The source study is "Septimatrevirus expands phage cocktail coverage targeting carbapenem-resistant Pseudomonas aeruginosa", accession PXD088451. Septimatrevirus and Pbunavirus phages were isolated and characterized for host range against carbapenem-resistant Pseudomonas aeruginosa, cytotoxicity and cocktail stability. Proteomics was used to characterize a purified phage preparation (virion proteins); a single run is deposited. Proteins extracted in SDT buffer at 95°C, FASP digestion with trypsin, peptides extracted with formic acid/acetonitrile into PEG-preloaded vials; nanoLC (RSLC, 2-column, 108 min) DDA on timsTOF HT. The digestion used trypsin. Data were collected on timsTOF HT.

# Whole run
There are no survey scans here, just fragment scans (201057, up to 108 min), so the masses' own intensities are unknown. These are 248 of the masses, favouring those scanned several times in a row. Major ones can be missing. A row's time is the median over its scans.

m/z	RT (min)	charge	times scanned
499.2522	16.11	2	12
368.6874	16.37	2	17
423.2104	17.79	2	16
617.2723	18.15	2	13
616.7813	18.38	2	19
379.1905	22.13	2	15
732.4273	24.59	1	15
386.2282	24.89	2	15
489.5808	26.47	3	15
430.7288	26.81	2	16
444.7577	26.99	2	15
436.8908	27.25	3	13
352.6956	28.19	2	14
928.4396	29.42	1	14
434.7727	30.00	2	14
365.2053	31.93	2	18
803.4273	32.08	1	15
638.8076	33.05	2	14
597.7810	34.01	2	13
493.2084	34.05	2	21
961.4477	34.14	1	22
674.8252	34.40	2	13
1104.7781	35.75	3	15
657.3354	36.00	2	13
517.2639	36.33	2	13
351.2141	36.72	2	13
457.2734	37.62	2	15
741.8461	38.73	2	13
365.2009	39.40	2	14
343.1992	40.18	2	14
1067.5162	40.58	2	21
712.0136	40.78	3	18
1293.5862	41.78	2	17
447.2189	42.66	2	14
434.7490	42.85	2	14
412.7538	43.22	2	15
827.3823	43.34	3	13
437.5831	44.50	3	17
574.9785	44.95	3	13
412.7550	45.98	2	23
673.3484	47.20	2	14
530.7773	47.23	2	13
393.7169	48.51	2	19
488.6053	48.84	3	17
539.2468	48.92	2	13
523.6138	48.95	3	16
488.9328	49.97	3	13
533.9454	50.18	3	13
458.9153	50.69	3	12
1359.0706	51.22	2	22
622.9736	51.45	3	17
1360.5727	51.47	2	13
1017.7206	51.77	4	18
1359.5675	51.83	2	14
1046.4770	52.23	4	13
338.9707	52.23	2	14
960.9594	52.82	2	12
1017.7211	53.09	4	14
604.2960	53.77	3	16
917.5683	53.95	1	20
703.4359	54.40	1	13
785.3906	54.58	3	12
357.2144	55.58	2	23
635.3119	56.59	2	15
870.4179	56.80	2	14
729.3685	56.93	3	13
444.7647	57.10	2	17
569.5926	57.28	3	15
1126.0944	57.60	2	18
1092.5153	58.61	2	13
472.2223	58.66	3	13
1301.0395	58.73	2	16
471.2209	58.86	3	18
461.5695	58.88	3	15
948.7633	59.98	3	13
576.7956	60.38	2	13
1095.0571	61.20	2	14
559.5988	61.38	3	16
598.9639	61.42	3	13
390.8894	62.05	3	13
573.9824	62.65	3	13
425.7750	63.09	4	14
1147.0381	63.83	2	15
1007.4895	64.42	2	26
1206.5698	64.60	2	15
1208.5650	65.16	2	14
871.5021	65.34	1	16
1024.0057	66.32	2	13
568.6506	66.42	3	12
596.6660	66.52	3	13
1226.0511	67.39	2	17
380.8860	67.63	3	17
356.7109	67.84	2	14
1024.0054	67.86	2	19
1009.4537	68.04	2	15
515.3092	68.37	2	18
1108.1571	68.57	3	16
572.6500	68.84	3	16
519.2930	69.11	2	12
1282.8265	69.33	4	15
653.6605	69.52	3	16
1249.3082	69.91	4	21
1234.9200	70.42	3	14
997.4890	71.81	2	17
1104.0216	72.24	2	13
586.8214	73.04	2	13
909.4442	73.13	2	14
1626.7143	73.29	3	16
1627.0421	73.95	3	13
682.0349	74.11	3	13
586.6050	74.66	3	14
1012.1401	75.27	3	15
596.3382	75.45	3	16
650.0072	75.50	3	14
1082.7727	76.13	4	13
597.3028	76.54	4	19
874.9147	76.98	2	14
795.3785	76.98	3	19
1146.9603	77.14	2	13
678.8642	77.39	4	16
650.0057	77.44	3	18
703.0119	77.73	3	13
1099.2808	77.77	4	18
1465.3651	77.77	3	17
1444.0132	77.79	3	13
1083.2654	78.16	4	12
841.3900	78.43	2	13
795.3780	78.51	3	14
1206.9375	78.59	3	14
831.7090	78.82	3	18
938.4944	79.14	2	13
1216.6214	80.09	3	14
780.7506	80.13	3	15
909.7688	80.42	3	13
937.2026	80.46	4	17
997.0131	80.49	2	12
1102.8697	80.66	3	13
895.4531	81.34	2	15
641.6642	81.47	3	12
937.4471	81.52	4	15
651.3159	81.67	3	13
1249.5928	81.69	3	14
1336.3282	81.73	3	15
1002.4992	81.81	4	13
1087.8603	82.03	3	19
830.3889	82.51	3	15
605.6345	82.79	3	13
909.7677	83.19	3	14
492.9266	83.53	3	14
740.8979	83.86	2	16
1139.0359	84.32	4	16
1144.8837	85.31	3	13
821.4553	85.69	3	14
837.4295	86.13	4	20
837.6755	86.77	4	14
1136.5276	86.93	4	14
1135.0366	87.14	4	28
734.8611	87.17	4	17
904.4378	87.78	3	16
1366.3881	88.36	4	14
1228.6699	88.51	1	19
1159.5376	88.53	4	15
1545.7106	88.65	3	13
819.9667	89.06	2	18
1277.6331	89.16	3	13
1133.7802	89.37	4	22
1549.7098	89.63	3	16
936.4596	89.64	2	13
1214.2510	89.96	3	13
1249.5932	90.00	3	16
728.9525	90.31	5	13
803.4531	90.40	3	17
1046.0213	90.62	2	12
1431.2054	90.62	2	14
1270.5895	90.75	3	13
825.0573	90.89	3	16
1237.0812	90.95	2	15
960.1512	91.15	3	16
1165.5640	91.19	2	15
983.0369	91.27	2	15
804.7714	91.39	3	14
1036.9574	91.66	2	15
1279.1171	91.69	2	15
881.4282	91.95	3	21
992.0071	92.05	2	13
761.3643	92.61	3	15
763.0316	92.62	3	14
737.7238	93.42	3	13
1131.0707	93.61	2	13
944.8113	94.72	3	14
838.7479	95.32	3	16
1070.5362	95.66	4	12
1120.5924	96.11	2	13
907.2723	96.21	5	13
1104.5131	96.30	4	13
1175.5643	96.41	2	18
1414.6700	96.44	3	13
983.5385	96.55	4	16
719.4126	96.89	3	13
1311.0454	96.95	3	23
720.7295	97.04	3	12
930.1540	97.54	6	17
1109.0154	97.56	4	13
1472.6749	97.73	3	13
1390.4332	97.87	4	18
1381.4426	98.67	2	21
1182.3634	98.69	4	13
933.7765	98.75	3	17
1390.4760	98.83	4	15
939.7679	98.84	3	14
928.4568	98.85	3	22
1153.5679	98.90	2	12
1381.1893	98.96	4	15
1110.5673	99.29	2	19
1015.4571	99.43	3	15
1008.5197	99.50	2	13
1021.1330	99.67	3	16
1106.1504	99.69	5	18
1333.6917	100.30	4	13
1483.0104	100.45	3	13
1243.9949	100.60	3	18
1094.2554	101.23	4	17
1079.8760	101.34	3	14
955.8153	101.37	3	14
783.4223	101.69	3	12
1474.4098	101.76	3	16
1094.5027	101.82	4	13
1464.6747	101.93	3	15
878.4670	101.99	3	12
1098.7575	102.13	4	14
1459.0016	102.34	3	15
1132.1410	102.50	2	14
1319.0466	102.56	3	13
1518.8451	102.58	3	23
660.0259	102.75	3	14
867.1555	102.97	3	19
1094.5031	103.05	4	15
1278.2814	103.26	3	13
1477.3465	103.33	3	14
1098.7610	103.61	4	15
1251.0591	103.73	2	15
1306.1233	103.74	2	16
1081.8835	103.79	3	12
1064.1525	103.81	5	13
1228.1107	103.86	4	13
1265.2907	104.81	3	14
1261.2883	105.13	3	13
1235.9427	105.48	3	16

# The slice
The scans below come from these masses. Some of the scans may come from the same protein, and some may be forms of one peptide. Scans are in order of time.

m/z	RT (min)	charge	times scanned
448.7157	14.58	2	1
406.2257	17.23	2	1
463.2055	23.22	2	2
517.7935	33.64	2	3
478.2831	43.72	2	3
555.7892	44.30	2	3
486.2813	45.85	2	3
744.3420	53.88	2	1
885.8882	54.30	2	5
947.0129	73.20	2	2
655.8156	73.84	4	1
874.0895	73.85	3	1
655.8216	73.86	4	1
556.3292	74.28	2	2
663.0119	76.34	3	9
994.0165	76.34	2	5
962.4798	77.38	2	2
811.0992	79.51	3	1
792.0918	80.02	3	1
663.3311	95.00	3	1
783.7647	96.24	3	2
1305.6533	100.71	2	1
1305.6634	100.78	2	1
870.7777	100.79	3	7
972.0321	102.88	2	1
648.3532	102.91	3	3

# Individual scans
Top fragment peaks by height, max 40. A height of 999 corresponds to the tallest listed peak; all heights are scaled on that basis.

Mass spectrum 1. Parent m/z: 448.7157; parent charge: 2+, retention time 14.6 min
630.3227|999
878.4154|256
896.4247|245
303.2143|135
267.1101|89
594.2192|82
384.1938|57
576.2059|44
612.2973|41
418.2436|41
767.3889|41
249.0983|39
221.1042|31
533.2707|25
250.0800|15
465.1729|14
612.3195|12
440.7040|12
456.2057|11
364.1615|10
ID: EHPDDKR
How sure: 0.99
Alternative assignments: none close
Ion assignments:
| m/z | ion |
|---|---|
| 249.0983 | b2-H2O |
| 267.1101 | b2 |
| 303.2143 | y2 |
| 364.1615 | b3 |
| 384.1938 | y6 2+ |
| 418.2436 | y3 |
| 465.1729 | internal HPDD |
| 533.2707 | y4 |
| 576.2059 | b5-H2O |
| 594.2192 | b5 |
| 612.3195 | y5-H2O |
| 630.3227 | y5 |
| 767.3889 | y6 |
| 896.4247 | p |

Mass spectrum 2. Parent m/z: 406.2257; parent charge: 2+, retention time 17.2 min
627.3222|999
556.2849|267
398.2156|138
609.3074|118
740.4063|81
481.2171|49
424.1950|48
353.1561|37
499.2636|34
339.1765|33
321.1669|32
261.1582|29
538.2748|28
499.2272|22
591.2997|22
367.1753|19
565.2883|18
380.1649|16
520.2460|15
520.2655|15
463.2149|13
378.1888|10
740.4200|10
ID: ALAGTHGGK
How sure: 0.99
Alternative assignments: none close
Ion assignments:
| m/z | ion |
|---|---|
| 261.1582 | y3 |
| 353.1561 | internal GTHG |
| 367.1753 | internal AGTH |
| 398.2156 | y4 |
| 499.2636 | y5 |
| 538.2748 | y6-H2O |
| 556.2849 | y6 |
| 609.3074 | y7-H2O |
| 627.3222 | y7 |
| 740.4063 | y8 |

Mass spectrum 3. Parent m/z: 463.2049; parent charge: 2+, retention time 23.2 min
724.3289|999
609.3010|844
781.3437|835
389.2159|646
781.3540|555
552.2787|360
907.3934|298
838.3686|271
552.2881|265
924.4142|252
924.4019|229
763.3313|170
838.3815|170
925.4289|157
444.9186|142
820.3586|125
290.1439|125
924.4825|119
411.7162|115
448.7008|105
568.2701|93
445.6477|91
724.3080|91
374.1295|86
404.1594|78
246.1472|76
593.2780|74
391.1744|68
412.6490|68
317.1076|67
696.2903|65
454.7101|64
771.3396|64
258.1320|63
ID: SGGN[Deamidated]GYVDR
How sure: 0.99
Alternative assignments: none close
Ion assignments:
| m/z | ion |
|---|---|
| 290.1439 | y2 |
| 317.1076 | b4 |
| 374.1295 | b5 |
| 389.2159 | y3 |
| 391.1744 | y7 2+ |
| 552.2787 | y4 |
| 609.3010 | y5 |
| 724.3289 | y6 |
| 763.3313 | y7-H2O |
| 781.3437 | y7 |
| 820.3586 | y8-H2O |
| 838.3686 | y8 |

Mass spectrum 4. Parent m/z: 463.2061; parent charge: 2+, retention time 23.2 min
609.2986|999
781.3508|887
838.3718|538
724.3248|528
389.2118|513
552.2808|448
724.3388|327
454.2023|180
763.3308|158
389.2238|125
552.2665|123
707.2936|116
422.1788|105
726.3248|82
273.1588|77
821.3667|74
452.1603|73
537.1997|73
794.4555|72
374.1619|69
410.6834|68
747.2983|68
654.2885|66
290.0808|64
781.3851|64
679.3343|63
The same precursor as scan 3 and at about the same time. Recurring here: that scan's y3, y4, y5, y6, y7 and y8.
ID: SGGN[Deamidated]GYVDR
How sure: 0.99
Alternative assignments: none close
Ion assignments:
| m/z | ion |
|---|---|
| 389.2118 | y3 |
| 410.6834 | y8-H2O 2+ |
| 454.2023 | p-H2O 2+ |
| 537.1997 | b6 |
| 552.2808 | y4 |
| 609.2986 | y5 |
| 707.2936 | y6-NH3 |
| 724.3248 | y6 |
| 763.3308 | y7-H2O |
| 781.3508 | y7 |
| 838.3718 | y8 |

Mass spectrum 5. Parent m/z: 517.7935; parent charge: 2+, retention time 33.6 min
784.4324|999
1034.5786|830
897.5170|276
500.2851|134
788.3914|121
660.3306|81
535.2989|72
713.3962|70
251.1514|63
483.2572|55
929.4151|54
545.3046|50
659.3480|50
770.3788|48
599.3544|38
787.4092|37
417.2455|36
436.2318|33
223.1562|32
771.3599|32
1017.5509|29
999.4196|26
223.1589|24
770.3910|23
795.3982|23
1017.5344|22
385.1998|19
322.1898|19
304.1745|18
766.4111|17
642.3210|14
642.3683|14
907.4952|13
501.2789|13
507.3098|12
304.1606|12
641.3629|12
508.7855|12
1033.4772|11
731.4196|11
ID: HIANVPVER
How sure: 0.99
Alternative assignments: none close
Ion assignments:
| m/z | ion |
|---|---|
| 223.1562 | a2 |
| 251.1514 | b2 |
| 304.1606 | y2 |
| 304.1745 | b3-H2O |
| 322.1898 | b3 |
| 436.2318 | b4 |
| 483.2572 | y4-NH3 |
| 500.2851 | y4 |
| 508.7855 | p-H2O 2+ |
| 535.2989 | b5 |
| 599.3544 | y5 |
| 713.3962 | y6 |
| 731.4196 | b7 |
| 784.4324 | y7 |
| 897.5170 | y8 |
| 1034.5786 | p |

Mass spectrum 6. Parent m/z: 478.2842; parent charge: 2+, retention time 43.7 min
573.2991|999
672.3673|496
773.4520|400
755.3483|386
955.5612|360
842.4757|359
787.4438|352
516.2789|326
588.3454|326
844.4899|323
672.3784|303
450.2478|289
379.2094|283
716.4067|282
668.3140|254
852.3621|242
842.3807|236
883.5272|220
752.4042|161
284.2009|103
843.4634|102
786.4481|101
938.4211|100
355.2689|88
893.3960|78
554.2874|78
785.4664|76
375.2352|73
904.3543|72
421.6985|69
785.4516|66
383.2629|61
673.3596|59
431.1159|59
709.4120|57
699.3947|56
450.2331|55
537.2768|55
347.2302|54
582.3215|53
ID: IGLVGPSGAGK
How sure: 0.99
Alternative assignments: none close
Ion assignments:
| m/z | ion |
|---|---|
| 284.2009 | b3 |
| 355.2689 | a4 |
| 383.2629 | b4 |
| 516.2789 | y6 |
| 573.2991 | y7 |
| 672.3673 | y8 |
| 785.4516 | y9 |
| 842.4757 | y10 |
| 955.5612 | p |
Likely also present: GLAQNVSIR [z=2] - y3 375.2352, y5 588.3454, y6 716.4067, y7 787.4438

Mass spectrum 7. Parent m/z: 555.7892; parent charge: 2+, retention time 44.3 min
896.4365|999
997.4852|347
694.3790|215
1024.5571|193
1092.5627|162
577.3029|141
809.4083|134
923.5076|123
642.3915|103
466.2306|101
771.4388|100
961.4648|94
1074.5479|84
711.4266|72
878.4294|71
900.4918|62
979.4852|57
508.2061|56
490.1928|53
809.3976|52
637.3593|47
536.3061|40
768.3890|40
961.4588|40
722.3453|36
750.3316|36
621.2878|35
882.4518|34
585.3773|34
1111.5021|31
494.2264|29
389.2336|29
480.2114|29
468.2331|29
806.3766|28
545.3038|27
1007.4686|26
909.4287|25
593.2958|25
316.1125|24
ID: LTSDGTFIEK
How sure: 0.99
Alternative assignments: none close
Protein: Uncharacterized protein (A0AB39AI95, Pseudomonas phage Baskent_P2_ICU)
Ion assignments:
| m/z | ion |
|---|---|
| 389.2336 | y3 |
| 536.3061 | y4 |
| 637.3593 | y5 |
| 694.3790 | y6 |
| 722.3453 | b7 |
| 809.4083 | y7 |
| 878.4294 | y8-H2O |
| 896.4365 | y8 |
| 979.4852 | y9-H2O |
| 997.4852 | y9 |

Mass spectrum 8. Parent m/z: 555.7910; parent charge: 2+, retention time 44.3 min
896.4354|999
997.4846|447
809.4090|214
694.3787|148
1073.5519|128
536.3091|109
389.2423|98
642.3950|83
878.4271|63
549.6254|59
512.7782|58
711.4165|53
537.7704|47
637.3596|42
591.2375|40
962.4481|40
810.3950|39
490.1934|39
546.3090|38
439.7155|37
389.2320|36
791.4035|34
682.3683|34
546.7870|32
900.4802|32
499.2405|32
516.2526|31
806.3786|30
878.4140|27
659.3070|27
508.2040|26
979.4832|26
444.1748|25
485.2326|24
Same precursor as scan 7 and at about the same time. Shared peaks include that scan's y3, y4, y5, y6, y7, y8 and y9.
ID: LTSDGTFIEK
How sure: 0.99
Alternative assignments: none close
Protein: Uncharacterized protein (A0AB39AI95, Pseudomonas phage Baskent_P2_ICU)
Ion assignments:
| m/z | ion |
|---|---|
| 389.2423 | y3 |
| 439.7155 | y8-H2O 2+ |
| 499.2405 | y9 2+ |
| 536.3091 | y4 |
| 546.7870 | p-H2O 2+ |
| 637.3596 | y5 |
| 694.3787 | y6 |
| 791.4035 | y7-H2O |
| 809.4090 | y7 |
| 878.4271 | y8-H2O |
| 896.4354 | y8 |
| 979.4832 | y9-H2O |
| 997.4846 | y9 |

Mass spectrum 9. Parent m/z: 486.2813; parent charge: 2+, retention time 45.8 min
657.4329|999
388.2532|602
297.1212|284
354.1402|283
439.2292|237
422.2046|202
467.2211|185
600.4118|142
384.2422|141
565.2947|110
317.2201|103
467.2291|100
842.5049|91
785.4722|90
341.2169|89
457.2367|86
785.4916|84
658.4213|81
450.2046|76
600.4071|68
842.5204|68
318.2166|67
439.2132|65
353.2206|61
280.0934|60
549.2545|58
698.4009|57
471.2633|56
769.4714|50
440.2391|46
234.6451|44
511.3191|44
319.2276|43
ID: EGQGIVALGK
How sure: 0.99
Alternative assignments: none close
Ion assignments:
| m/z | ion |
|---|---|
| 297.1212 | b3-H2O |
| 317.2201 | y3 |
| 341.2169 | internal GIVA |
| 354.1402 | b4-H2O |
| 388.2532 | y4 |
| 467.2211 | b5-H2O |
| 600.4071 | y6 |
| 657.4329 | y7 |
| 785.4916 | y8 |
| 842.5049 | y9 |

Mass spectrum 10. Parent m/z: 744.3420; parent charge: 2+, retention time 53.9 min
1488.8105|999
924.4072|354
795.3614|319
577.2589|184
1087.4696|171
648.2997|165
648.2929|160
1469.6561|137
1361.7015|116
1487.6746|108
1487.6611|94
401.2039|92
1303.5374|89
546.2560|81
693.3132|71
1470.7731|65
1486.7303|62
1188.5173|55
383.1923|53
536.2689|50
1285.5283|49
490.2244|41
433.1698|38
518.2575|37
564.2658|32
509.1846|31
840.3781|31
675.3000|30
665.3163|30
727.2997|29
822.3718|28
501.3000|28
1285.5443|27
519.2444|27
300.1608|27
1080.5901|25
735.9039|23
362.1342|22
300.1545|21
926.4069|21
ID: AIDTYEFASDAER
How sure: 0.99
Alternative assignments: none close
Ion assignments:
| m/z | ion |
|---|---|
| 300.1545 | b3 |
| 383.1923 | b4-H2O |
| 401.2039 | b4 |
| 490.2244 | y4 |
| 509.1846 | internal DTYE |
| 536.2689 | a5 |
| 546.2560 | b5-H2O |
| 564.2658 | b5 |
| 577.2589 | y5 |
| 648.2929 | y6 |
| 665.3163 | a6 |
| 675.3000 | b6-H2O |
| 693.3132 | b6 |
| 795.3614 | y7 |
| 822.3718 | b7-H2O |
| 840.3781 | b7 |
| 924.4072 | y8 |
| 1087.4696 | y9 |
| 1188.5173 | y10 |
| 1285.5283 | y11-H2O |
| 1303.5374 | y11 |
| 1487.6611 | p |

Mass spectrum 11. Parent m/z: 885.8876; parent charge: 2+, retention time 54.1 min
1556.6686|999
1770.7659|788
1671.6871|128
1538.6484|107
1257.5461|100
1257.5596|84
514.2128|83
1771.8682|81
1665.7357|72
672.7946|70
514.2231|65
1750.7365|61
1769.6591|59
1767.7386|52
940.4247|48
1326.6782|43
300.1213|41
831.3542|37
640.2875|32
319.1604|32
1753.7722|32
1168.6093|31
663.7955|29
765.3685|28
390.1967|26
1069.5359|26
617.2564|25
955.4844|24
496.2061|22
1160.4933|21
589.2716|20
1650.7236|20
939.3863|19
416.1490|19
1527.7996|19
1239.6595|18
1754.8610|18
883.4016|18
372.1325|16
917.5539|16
ID: VDPDSPGYGGWYSADGK
How sure: 0.99
Alternative assignments: none close
Ion assignments:
| m/z | ion |
|---|---|
| 319.1604 | y3 |
| 390.1967 | y4 |
| 496.2061 | b5-H2O |
| 514.2128 | b5 |
| 617.2564 | internal PDSPGY |
| 640.2875 | y6 |
| 663.7955 | y13-H2O 2+ |
| 672.7946 | y13 2+ |
| 831.3542 | b8 |
| 883.4016 | y8 |
| 940.4247 | y9 |
| 1160.4933 | y11 |
| 1257.5596 | y12 |
| 1538.6484 | y15-H2O |
| 1556.6686 | y15 |
| 1671.6871 | y16 |
| 1770.7659 | p |

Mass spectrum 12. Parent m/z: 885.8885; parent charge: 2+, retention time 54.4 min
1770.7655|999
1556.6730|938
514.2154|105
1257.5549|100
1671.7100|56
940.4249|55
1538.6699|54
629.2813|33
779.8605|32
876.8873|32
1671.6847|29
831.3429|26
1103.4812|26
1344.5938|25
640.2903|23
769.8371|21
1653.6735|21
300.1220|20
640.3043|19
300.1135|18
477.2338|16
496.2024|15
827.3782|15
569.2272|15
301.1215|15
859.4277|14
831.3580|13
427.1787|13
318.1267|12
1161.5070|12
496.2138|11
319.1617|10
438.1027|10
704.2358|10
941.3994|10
The same precursor as scan 11 and at about the same time. Recurring here: that scan's b5, b8, y3, y6, y9, y12, y15 and y16.
ID: VDPDSPGYGGWYSADGK
How sure: 0.99
Alternative assignments: none close
Ion assignments:
| m/z | ion |
|---|---|
| 300.1220 | internal PDS |
| 319.1617 | y3 |
| 427.1787 | b4 |
| 477.2338 | y5 |
| 496.2024 | b5-H2O |
| 514.2154 | b5 |
| 629.2813 | y12 2+ |
| 640.2903 | y6 |
| 769.8371 | y15-H2O 2+ |
| 831.3580 | b8 |
| 876.8873 | p-H2O 2+ |
| 940.4249 | y9 |
| 1103.4812 | y10 |
| 1257.5549 | y12 |
| 1344.5938 | y13 |
| 1538.6699 | y15-H2O |
| 1556.6730 | y15 |
| 1653.6735 | y16-H2O |
| 1671.6847 | y16 |
| 1770.7655 | p |

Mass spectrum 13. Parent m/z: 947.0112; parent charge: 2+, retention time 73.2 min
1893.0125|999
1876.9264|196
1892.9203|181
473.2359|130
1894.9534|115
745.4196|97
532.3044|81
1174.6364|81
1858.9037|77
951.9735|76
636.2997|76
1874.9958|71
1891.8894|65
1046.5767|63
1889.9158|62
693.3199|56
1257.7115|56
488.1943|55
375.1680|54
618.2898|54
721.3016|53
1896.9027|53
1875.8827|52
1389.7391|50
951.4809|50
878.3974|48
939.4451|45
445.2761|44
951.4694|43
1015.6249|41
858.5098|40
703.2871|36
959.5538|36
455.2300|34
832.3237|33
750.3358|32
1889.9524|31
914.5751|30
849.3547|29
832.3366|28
ID: SGASAVYGGGATGGIINIVTK
How sure: 0.90
Alternative assignments: none close
Ion assignments:
| m/z | ion |
|---|---|
| 455.2300 | b6-H2O |
| 473.2359 | b6 |
| 618.2898 | b7-H2O |
| 636.2997 | b7 |
| 693.3199 | b8 |
| 750.3358 | b9 |
| 878.3974 | b11 |
| 914.5751 | y9 |
| 1015.6249 | y10 |
| 1257.7115 | y14 |
| 1893.0125 | p |

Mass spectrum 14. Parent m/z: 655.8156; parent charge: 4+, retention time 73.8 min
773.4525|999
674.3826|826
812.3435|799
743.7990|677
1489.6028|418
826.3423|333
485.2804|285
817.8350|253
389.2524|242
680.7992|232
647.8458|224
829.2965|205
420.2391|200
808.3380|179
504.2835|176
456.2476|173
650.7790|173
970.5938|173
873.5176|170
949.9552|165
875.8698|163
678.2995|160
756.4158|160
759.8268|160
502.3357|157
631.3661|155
ID: DLDKDSAEHMASMGYPVVGIDTLR
How sure: 0.90
Alternative assignments: none close
Ion assignments:
| m/z | ion |
|---|---|
| 389.2524 | y3 |
| 504.2835 | y4 |
| 650.7790 | b12 2+ |
| 674.3826 | y6 |
| 773.4525 | y7 |
| 817.8350 | b15-NH3 2+ |
| 826.3423 | b15 2+ |

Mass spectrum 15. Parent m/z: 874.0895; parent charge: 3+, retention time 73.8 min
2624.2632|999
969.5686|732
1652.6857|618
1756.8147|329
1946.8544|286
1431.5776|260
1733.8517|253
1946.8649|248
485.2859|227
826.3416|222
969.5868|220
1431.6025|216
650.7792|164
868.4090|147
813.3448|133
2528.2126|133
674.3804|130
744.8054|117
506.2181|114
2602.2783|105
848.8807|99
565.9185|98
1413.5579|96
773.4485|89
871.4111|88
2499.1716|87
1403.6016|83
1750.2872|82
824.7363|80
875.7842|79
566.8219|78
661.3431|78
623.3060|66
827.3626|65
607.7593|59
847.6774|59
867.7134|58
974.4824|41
The same neutral mass as scan 14, at another charge and at about the same time. Recurring here: that scan's b12 2+, b15 2+, y6 and y7.
ID: DLDKDSAEHMASMGYPVVGIDTLR
How sure: 0.90
Alternative assignments: none close
Ion assignments:
| m/z | ion |
|---|---|
| 485.2859 | y9 2+ |
| 506.2181 | b9 2+ |
| 566.8219 | y10 2+ |
| 650.7792 | b12 2+ |
| 674.3804 | y6 |
| 744.8054 | b14 2+ |
| 773.4485 | y7 |
| 826.3416 | b15 2+ |
| 868.4090 | p-NH3 3+ |
| 969.5686 | y9 |
| 1413.5579 | b13-H2O |
| 1431.5776 | b13 |
| 1946.8649 | b18 |

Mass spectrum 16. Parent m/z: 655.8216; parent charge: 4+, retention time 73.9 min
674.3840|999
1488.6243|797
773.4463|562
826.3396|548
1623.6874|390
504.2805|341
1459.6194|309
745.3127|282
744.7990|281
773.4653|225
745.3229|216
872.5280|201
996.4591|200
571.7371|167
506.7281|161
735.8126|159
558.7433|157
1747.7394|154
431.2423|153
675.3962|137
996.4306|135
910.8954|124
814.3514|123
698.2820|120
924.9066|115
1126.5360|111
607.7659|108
The same neutral mass as scan 15, at another charge and at about the same time. The peaks in common include that scan's b14 2+, b15 2+, y6 and y7.
ID: DLDKDSAEHMASMGYPVVGIDTLR
How sure: 0.90
Alternative assignments: none close
Ion assignments:
| m/z | ion |
|---|---|
| 504.2805 | y4 |
| 571.7371 | b10 2+ |
| 674.3840 | y6 |
| 735.8126 | b14-H2O 2+ |
| 744.7990 | b14 2+ |
| 745.3229 | b7 |
| 773.4463 | y7 |
| 826.3396 | b15 2+ |
| 872.5280 | y8 |
| 1488.6243 | b14 |

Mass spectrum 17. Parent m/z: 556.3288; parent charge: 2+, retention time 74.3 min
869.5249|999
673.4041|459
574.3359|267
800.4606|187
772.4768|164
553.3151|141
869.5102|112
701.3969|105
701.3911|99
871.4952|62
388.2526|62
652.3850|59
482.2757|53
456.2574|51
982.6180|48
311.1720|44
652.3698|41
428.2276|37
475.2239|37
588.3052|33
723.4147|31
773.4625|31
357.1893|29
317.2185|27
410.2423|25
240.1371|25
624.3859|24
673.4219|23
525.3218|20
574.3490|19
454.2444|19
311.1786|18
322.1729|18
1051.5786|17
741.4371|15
ID: ELPVVWAVAK
How sure: 0.99
Alternative assignments: none close
Ion assignments:
| m/z | ion |
|---|---|
| 317.2185 | y3 |
| 322.1729 | b3-H2O |
| 388.2526 | y4 |
| 428.2276 | internal WAVA |
| 482.2757 | internal PVVW |
| 553.3151 | internal PVVWA |
| 574.3359 | y5 |
| 652.3850 | internal PVVWAV |
| 673.4041 | y6 |
| 772.4768 | y7 |
| 869.5249 | y8 |
| 982.6180 | y9 |

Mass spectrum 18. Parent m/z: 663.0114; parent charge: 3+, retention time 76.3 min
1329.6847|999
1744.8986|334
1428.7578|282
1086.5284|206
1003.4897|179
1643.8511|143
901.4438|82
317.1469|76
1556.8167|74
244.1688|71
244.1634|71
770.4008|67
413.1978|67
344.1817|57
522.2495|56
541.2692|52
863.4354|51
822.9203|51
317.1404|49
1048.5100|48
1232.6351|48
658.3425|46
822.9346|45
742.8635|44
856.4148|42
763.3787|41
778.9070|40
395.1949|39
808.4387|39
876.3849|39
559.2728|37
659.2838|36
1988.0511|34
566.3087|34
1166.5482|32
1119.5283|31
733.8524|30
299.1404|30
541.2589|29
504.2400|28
ID: EITSQVPLAFHLEYDPK
How sure: 0.99
Alternative assignments: none close
Ion assignments:
| m/z | ion |
|---|---|
| 244.1634 | y2 |
| 317.1469 | y5-H2O 2+ |
| 344.1817 | b3 |
| 413.1978 | b4-H2O |
| 504.2400 | y4-H2O |
| 522.2495 | y4 |
| 541.2589 | b5-H2O |
| 559.2728 | b5 |
| 566.3087 | internal PLAFH |
| 658.3425 | b6 |
| 770.4008 | y13-NH3 2+ |
| 778.9070 | y13 2+ |
| 863.4354 | b15-H2O 2+ |
| 901.4438 | y7 |
| 1048.5100 | y8 |
| 1232.6351 | y10 |
| 1329.6847 | y11 |
| 1428.7578 | y12 |
| 1556.8167 | y13 |
| 1643.8511 | y14 |
| 1744.8986 | y15 |

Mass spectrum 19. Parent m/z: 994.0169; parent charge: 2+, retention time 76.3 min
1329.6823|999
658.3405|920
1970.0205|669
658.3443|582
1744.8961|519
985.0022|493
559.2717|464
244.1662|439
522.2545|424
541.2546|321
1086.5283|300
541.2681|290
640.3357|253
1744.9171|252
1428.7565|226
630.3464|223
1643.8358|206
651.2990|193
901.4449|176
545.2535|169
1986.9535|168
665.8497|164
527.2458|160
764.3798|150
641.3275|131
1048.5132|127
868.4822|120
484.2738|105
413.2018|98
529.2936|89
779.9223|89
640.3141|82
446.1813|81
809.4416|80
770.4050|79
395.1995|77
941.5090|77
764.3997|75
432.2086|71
The same neutral mass as scan 18, in a different charge state and at about the same time. Recurring here: that scan's y2, y4, y7, y8, y11, y12, y14 and y15.
ID: EITSQVPLAFHLEYDPK
How sure: 0.99
Alternative assignments: none close
Ion assignments:
| m/z | ion |
|---|---|
| 244.1662 | y2 |
| 413.2018 | b4-H2O |
| 522.2545 | y4 |
| 541.2681 | b5-H2O |
| 559.2717 | b5 |
| 630.3464 | a6 |
| 640.3357 | b6-H2O |
| 651.2990 | y5 |
| 658.3405 | b6 |
| 764.3798 | y6 |
| 770.4050 | y13-NH3 2+ |
| 868.4822 | b8 |
| 901.4449 | y7 |
| 985.0022 | p-H2O 2+ |
| 1048.5132 | y8 |
| 1329.6823 | y11 |
| 1428.7565 | y12 |
| 1643.8358 | y14 |
| 1744.8961 | y15 |

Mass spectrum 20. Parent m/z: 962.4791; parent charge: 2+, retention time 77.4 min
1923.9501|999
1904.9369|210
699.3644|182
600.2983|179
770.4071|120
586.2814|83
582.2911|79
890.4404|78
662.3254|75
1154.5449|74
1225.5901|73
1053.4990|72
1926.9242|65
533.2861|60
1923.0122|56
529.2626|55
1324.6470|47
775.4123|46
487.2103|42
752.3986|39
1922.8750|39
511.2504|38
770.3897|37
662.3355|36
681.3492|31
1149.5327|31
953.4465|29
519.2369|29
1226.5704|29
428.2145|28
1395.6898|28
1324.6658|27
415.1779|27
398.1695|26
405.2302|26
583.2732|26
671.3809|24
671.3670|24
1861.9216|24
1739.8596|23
ID: LADQTAVATYDIEQMVR
How sure: 0.99
Alternative assignments: none close
Ion assignments:
| m/z | ion |
|---|---|
| 405.2302 | y3 |
| 428.2145 | b4 |
| 511.2504 | b5-H2O |
| 529.2626 | b5 |
| 533.2861 | y4 |
| 582.2911 | b6-H2O |
| 583.2732 | b6-NH3 |
| 600.2983 | b6 |
| 662.3254 | y5 |
| 671.3670 | a7 |
| 681.3492 | b7-H2O |
| 699.3644 | b7 |
| 752.3986 | b8-H2O |
| 770.4071 | b8 |
| 775.4123 | y6 |
| 890.4404 | y7 |
| 1053.4990 | y8 |
| 1149.5327 | b11 |
| 1154.5449 | y9 |
| 1225.5901 | y10 |
| 1324.6658 | y11 |
| 1395.6898 | y12 |
| 1739.8596 | y15 |
| 1923.9501 | p |

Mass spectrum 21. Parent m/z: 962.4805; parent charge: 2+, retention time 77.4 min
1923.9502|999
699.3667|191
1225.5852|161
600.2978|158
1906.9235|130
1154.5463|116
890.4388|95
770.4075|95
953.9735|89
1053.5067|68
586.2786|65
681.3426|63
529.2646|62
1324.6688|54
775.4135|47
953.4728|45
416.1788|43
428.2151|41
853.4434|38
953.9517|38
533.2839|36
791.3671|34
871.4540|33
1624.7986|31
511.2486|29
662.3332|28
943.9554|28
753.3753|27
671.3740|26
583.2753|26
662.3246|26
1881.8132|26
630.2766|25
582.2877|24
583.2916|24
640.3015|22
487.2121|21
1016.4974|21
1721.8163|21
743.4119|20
The same precursor as scan 20 and at about the same time. Recurring here: that scan's y4, y5, y6, y7, y8, y9, y10 and y11.
ID: LADQTAVATYDIEQMVR
How sure: 0.99
Alternative assignments: none close
Ion assignments:
| m/z | ion |
|---|---|
| 416.1788 | internal ADQT |
| 428.2151 | b4 |
| 511.2486 | b5-H2O |
| 529.2646 | b5 |
| 533.2839 | y4 |
| 582.2877 | b6-H2O |
| 583.2753 | b6-NH3 |
| 600.2978 | b6 |
| 662.3332 | y5 |
| 671.3740 | a7 |
| 699.3667 | b7 |
| 753.3753 | b8-NH3 |
| 770.4075 | b8 |
| 775.4135 | y6 |
| 853.4434 | b9-H2O |
| 871.4540 | b9 |
| 890.4388 | y7 |
| 953.4728 | p-H2O 2+ |
| 953.9735 | p-NH3 2+ |
| 1016.4974 | b10-H2O |
| 1053.5067 | y8 |
| 1154.5463 | y9 |
| 1225.5852 | y10 |
| 1324.6688 | y11 |
| 1624.7986 | y14 |
| 1721.8163 | y15-H2O |
| 1923.9502 | p |

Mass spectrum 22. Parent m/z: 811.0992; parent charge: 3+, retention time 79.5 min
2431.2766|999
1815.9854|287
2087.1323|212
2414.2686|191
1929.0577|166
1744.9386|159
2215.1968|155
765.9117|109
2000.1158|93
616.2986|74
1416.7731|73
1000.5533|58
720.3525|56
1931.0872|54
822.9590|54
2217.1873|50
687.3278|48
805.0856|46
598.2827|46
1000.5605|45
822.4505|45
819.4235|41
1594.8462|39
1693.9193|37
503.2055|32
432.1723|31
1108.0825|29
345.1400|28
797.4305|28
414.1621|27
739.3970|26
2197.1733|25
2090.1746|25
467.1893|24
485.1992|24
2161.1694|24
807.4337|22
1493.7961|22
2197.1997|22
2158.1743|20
ID: SEGASALATINPLK[Carbamidomethyl]TTVEESLSR
How sure: 0.70
Alternative assignments: none of these [0.30]
Ion assignments:
| m/z | ion |
|---|---|
| 345.1400 | b4 |
| 414.1621 | b5-H2O |
| 432.1723 | b5 |
| 485.1992 | b6-H2O |
| 503.2055 | b6 |
| 598.2827 | b7-H2O |
| 616.2986 | b7 |
| 687.3278 | b8 |
| 720.3525 | y6 |
| 765.9117 | y13 2+ |
| 805.0856 | p-H2O 3+ |
| 819.4235 | y7 |
| 822.4505 | y14 2+ |
| 822.9590 | y14 2+ isotope |
| 1000.5533 | y18 2+ |
| 1108.0825 | y21 2+ |
| 1416.7731 | y12 |
| 1493.7961 | b15-H2O |
| 1594.8462 | b16-H2O |
| 1693.9193 | b17-H2O |
| 1744.9386 | y15 |
| 1815.9854 | y16 |
| 1929.0577 | y17 |
| 2000.1158 | y18 |
| 2087.1323 | y19 |
| 2158.1743 | y20 |
| 2197.1733 | y21-H2O |
| 2215.1968 | y21 |
| 2431.2766 | p |

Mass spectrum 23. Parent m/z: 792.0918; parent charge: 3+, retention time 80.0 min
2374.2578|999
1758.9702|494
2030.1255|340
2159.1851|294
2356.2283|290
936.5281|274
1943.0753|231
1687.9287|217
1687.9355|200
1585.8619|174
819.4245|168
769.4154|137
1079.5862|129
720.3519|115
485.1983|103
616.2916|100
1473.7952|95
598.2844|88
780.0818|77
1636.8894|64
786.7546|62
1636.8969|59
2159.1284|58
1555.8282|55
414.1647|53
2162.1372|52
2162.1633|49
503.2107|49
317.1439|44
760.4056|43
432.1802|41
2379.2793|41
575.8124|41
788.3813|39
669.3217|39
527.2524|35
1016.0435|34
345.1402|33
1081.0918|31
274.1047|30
ID: SEGASALATINPLKTTVEESLSR
How sure: 0.99
Alternative assignments: none close
Ion assignments:
| m/z | ion |
|---|---|
| 274.1047 | b3 |
| 317.1439 | a4 |
| 345.1402 | b4 |
| 414.1647 | b5-H2O |
| 432.1802 | b5 |
| 485.1983 | b6-H2O |
| 503.2107 | b6 |
| 598.2844 | b7-H2O |
| 616.2916 | b7 |
| 669.3217 | b8-H2O |
| 720.3519 | y6 |
| 769.4154 | b16-H2O 2+ |
| 788.3813 | b9 |
| 819.4245 | y7 |
| 936.5281 | y17 2+ |
| 1079.5862 | y21 2+ |
| 1473.7952 | y13 |
| 1555.8282 | b16 |
| 1636.8894 | b17-H2O |
| 1687.9287 | y15 |
| 1758.9702 | y16 |
| 1943.0753 | y18 |
| 2030.1255 | y19 |
| 2374.2578 | p |

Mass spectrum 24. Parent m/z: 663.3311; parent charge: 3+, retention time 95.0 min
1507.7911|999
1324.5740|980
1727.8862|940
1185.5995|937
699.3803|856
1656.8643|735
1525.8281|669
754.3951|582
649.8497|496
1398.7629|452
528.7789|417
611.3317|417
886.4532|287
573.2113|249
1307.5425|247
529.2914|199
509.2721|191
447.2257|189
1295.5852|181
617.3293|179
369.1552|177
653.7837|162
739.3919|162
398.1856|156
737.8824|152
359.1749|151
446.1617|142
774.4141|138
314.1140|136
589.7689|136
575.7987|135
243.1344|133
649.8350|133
ID: EMAMQVLEGLFQHEAVR
How sure: 0.99
Alternative assignments: none close
Ion assignments:
| m/z | ion |
|---|---|
| 243.1344 | internal LE |
| 314.1140 | b3-H2O |
| 359.1749 | internal MQV |
| 447.2257 | internal EGLF |
| 528.7789 | y9 2+ |
| 573.2113 | b5-H2O |
| 611.3317 | y5 |
| 649.8497 | y11 2+ |
| 699.3803 | y12 2+ |
| 739.3919 | y6 |
| 754.3951 | y13-H2O 2+ |
| 886.4532 | y7 |
| 1185.5995 | y10 |
| 1507.7911 | y13-H2O |
| 1525.8281 | y13 |
| 1656.8643 | y14 |
| 1727.8862 | y15 |

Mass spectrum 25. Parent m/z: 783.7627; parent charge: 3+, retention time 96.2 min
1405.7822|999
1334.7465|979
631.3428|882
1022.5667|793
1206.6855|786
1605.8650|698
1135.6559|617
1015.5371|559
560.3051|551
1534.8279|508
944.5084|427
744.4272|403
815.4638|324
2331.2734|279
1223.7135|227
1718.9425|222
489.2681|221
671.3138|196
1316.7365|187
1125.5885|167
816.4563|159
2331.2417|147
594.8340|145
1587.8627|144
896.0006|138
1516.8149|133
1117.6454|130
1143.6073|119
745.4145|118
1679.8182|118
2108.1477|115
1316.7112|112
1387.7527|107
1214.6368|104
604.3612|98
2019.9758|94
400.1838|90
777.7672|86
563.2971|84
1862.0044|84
ID: QIVRPLDEALAQAEAIAAGDLGK
How sure: 0.99
Alternative assignments: none close
Ion assignments:
| m/z | ion |
|---|---|
| 400.1838 | internal AQAE |
| 489.2681 | y5 |
| 560.3051 | y6 |
| 563.2971 | y12-H2O 2+ |
| 631.3428 | y7 |
| 744.4272 | y8 |
| 777.7672 | p-H2O 3+ |
| 815.4638 | y9 |
| 944.5084 | y10 |
| 1015.5371 | y11 |
| 1022.5667 | b9 |
| 1117.6454 | b10-H2O |
| 1125.5885 | y12-H2O |
| 1135.6559 | b10 |
| 1143.6073 | y12 |
| 1206.6855 | b11 |
| 1214.6368 | y13 |
| 1316.7365 | b12-H2O |
| 1334.7465 | b12 |
| 1405.7822 | b13 |
| 1516.8149 | b14-H2O |
| 1534.8279 | b14 |
| 1587.8627 | b15-H2O |
| 1605.8650 | b15 |
| 1718.9425 | b16 |
| 2108.1477 | y21 |

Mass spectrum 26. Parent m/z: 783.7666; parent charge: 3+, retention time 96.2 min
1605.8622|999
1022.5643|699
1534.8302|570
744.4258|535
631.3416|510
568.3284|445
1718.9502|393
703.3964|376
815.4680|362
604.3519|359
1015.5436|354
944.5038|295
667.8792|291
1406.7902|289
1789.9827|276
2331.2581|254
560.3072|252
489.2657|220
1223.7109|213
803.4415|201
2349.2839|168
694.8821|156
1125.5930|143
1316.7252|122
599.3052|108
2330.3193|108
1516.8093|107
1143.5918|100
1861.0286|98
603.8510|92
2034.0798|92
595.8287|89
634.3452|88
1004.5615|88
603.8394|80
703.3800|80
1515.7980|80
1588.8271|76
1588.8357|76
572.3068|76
Same precursor as scan 25 and at about the same time. Recurring here: scan 25's y5, y6, y7, y8, y9, y10, y11 and y12.
ID: QIVRPLDEALAQAEAIAAGDLGK
How sure: 0.90
Alternative assignments: none close
Ion assignments:
| m/z | ion |
|---|---|
| 489.2657 | y5 |
| 560.3072 | y6 |
| 568.3284 | b10 2+ |
| 572.3068 | y12 2+ |
| 599.3052 | y13-NH3 2+ |
| 603.8510 | b11 2+ |
| 631.3416 | y7 |
| 667.8792 | b12 2+ |
| 694.8821 | b13-NH3 2+ |
| 703.3800 | y21 3+ |
| 703.3964 | b13 2+ |
| 744.4258 | y8 |
| 803.4415 | b15 2+ |
| 815.4680 | y9 |
| 944.5038 | y10 |
| 1004.5615 | b9-H2O |
| 1015.5436 | y11 |
| 1022.5643 | b9 |
| 1125.5930 | y12-H2O |
| 1143.5918 | y12 |
| 1316.7252 | b12-H2O |
| 1516.8093 | b14-H2O |
| 1534.8302 | b14 |
| 1588.8357 | b15-NH3 |
| 1605.8622 | b15 |
| 1718.9502 | b16 |
| 1789.9827 | b17 |
| 1861.0286 | b18 |
| 2349.2839 | p |

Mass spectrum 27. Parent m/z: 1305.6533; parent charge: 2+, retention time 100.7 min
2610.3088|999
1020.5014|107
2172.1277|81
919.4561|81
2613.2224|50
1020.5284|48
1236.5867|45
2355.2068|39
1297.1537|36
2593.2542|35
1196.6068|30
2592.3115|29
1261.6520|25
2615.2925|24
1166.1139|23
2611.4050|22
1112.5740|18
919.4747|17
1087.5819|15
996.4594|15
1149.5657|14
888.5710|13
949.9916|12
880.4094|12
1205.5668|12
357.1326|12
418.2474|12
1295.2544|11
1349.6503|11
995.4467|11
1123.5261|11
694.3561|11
ID: FAFSDQALDQLILQTPEFQVDGK
How sure: 0.90
Alternative assignments: none close
Ion assignments:
| m/z | ion |
|---|---|
| 880.4094 | b8 |
| 919.4561 | y8 |
| 995.4467 | b9 |
| 1020.5014 | y9 |
| 1123.5261 | b10 |
| 1196.6068 | y21 2+ |
| 1236.5867 | b11 |
| 1261.6520 | y11 |
| 1297.1537 | p-NH3 2+ |
| 1349.6503 | b12 |
| 2610.3088 | p |

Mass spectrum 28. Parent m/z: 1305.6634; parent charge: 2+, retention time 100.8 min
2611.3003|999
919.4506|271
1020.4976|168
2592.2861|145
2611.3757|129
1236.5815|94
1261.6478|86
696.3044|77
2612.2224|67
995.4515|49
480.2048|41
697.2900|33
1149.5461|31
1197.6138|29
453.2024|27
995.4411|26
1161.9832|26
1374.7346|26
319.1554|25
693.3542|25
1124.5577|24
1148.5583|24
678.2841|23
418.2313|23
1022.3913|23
Same precursor as scan 27 and at about the same time. The peaks in common include that scan's b9, b11, y8, y9 and y11.
ID: FAFSDQALDQLILQTPEFQVDGK
How sure: 0.90
Alternative assignments: none close
Ion assignments:
| m/z | ion |
|---|---|
| 319.1554 | y3 |
| 418.2313 | y4 |
| 678.2841 | b6-H2O |
| 693.3542 | y6 |
| 696.3044 | b6 |
| 919.4506 | y8 |
| 995.4515 | b9 |
| 1020.4976 | y9 |
| 1148.5583 | y10 |
| 1236.5815 | b11 |
| 1261.6478 | y11 |
| 1374.7346 | y12 |

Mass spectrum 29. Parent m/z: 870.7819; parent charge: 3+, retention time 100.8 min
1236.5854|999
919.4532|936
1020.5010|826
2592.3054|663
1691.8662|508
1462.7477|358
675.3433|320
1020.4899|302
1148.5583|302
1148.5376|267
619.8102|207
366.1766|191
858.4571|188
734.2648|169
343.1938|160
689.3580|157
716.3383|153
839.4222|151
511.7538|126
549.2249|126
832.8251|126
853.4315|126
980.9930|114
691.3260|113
Same neutral mass as scan 28, in a different charge state and at about the same time. The peaks in common include scan 28's b11, y8, y9 and y10.
ID: FAFSDQALDQLILQTPEFQVDGK
How sure: 0.60
Alternative assignments: none of these [0.40]
Ion assignments:
| m/z | ion |
|---|---|
| 675.3433 | y6-H2O |
| 919.4532 | y8 |
| 1020.5010 | y9 |
| 1148.5583 | y10 |
| 1236.5854 | b11 |
| 1462.7477 | b13 |
| 1691.8662 | b15 |

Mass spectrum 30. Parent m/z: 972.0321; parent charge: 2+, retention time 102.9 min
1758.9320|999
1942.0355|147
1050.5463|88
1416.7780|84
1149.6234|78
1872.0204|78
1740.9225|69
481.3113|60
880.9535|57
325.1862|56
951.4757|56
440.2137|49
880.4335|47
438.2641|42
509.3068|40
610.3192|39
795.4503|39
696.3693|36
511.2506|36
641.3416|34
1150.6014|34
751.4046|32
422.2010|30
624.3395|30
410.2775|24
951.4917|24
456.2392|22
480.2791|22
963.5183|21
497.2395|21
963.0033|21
ID: ALPGVADAVVVAEEAAAYVK
How sure: 0.99
Alternative assignments: none close
Ion assignments:
| m/z | ion |
|---|---|
| 325.1862 | internal PGVA |
| 410.2775 | a5 |
| 438.2641 | b5 |
| 440.2137 | internal PGVAD |
| 480.2791 | y4 |
| 481.3113 | a6 |
| 509.3068 | b6 |
| 511.2506 | internal PGVADA |
| 624.3395 | b7 |
| 751.4046 | y7 |
| 880.4335 | y8 |
| 951.4757 | y9 |
| 963.5183 | p-NH3 2+ |
| 1050.5463 | y10 |
| 1149.6234 | y11 |
| 1740.9225 | y18-H2O |
| 1758.9320 | y18 |
| 1872.0204 | y19 |

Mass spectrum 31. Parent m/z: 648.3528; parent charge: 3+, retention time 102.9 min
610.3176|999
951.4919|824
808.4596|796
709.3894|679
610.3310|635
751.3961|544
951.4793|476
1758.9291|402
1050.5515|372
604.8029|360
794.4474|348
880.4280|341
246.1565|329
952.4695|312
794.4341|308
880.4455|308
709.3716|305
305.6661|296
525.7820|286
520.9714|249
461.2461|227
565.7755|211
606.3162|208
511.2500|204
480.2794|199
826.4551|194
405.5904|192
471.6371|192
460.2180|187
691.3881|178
Same neutral mass as scan 30, at another charge and at about the same time. Shared peaks include scan 30's y4, y7, y8, y9, y10 and y18.
ID: ALPGVADAVVVAEEAAAYVK
How sure: 0.90
Alternative assignments: none close
Ion assignments:
| m/z | ion |
|---|---|
| 480.2794 | y4 |
| 511.2500 | internal PGVADA |
| 525.7820 | y10 2+ |
| 606.3162 | b7-H2O |
| 709.3716 | y14-NH3 2+ |
| 751.3961 | y7 |
| 794.4341 | b9 |
| 880.4455 | y8 |
| 951.4793 | y9 |
| 1050.5515 | y10 |
| 1758.9291 | y18 |

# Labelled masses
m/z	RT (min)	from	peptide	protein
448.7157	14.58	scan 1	EHPDDKR	-
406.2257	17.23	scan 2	ALAGTHGGK	-
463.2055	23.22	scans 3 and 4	SGGN[Deamidated]GYVDR	-
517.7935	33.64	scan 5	HIANVPVER	-
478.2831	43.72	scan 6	IGLVGPSGAGK	-
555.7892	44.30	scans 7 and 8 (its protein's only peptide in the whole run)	LTSDGTFIEK	Uncharacterized protein (A0AB39AI95) (rests on one peptide)
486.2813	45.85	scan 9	EGQGIVALGK	-
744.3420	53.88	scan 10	AIDTYEFASDAER	-
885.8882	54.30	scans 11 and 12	VDPDSPGYGGWYSADGK	-
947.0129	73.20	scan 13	SGASAVYGGGATGGIINIVTK	-
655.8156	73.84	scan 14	DLDKDSAEHMASMGYPVVGIDTLR	-
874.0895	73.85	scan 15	DLDKDSAEHMASMGYPVVGIDTLR	-
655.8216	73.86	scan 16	DLDKDSAEHMASMGYPVVGIDTLR	-
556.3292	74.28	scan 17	ELPVVWAVAK	-
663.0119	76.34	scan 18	EITSQVPLAFHLEYDPK	-
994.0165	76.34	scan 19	EITSQVPLAFHLEYDPK	-
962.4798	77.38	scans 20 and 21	LADQTAVATYDIEQMVR	-
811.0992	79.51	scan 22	SEGASALATINPLK[Carbamidomethyl]TTVEESLSR (uncertain)	-
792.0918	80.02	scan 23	SEGASALATINPLKTTVEESLSR	-
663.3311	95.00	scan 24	EMAMQVLEGLFQHEAVR	-
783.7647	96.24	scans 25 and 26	QIVRPLDEALAQAEAIAAGDLGK	-
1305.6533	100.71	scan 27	FAFSDQALDQLILQTPEFQVDGK	-
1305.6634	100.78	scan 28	FAFSDQALDQLILQTPEFQVDGK	-
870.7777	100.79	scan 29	FAFSDQALDQLILQTPEFQVDGK (uncertain)	-
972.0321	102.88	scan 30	ALPGVADAVVVAEEAAAYVK	-
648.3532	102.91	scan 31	ALPGVADAVVVAEEAAAYVK	-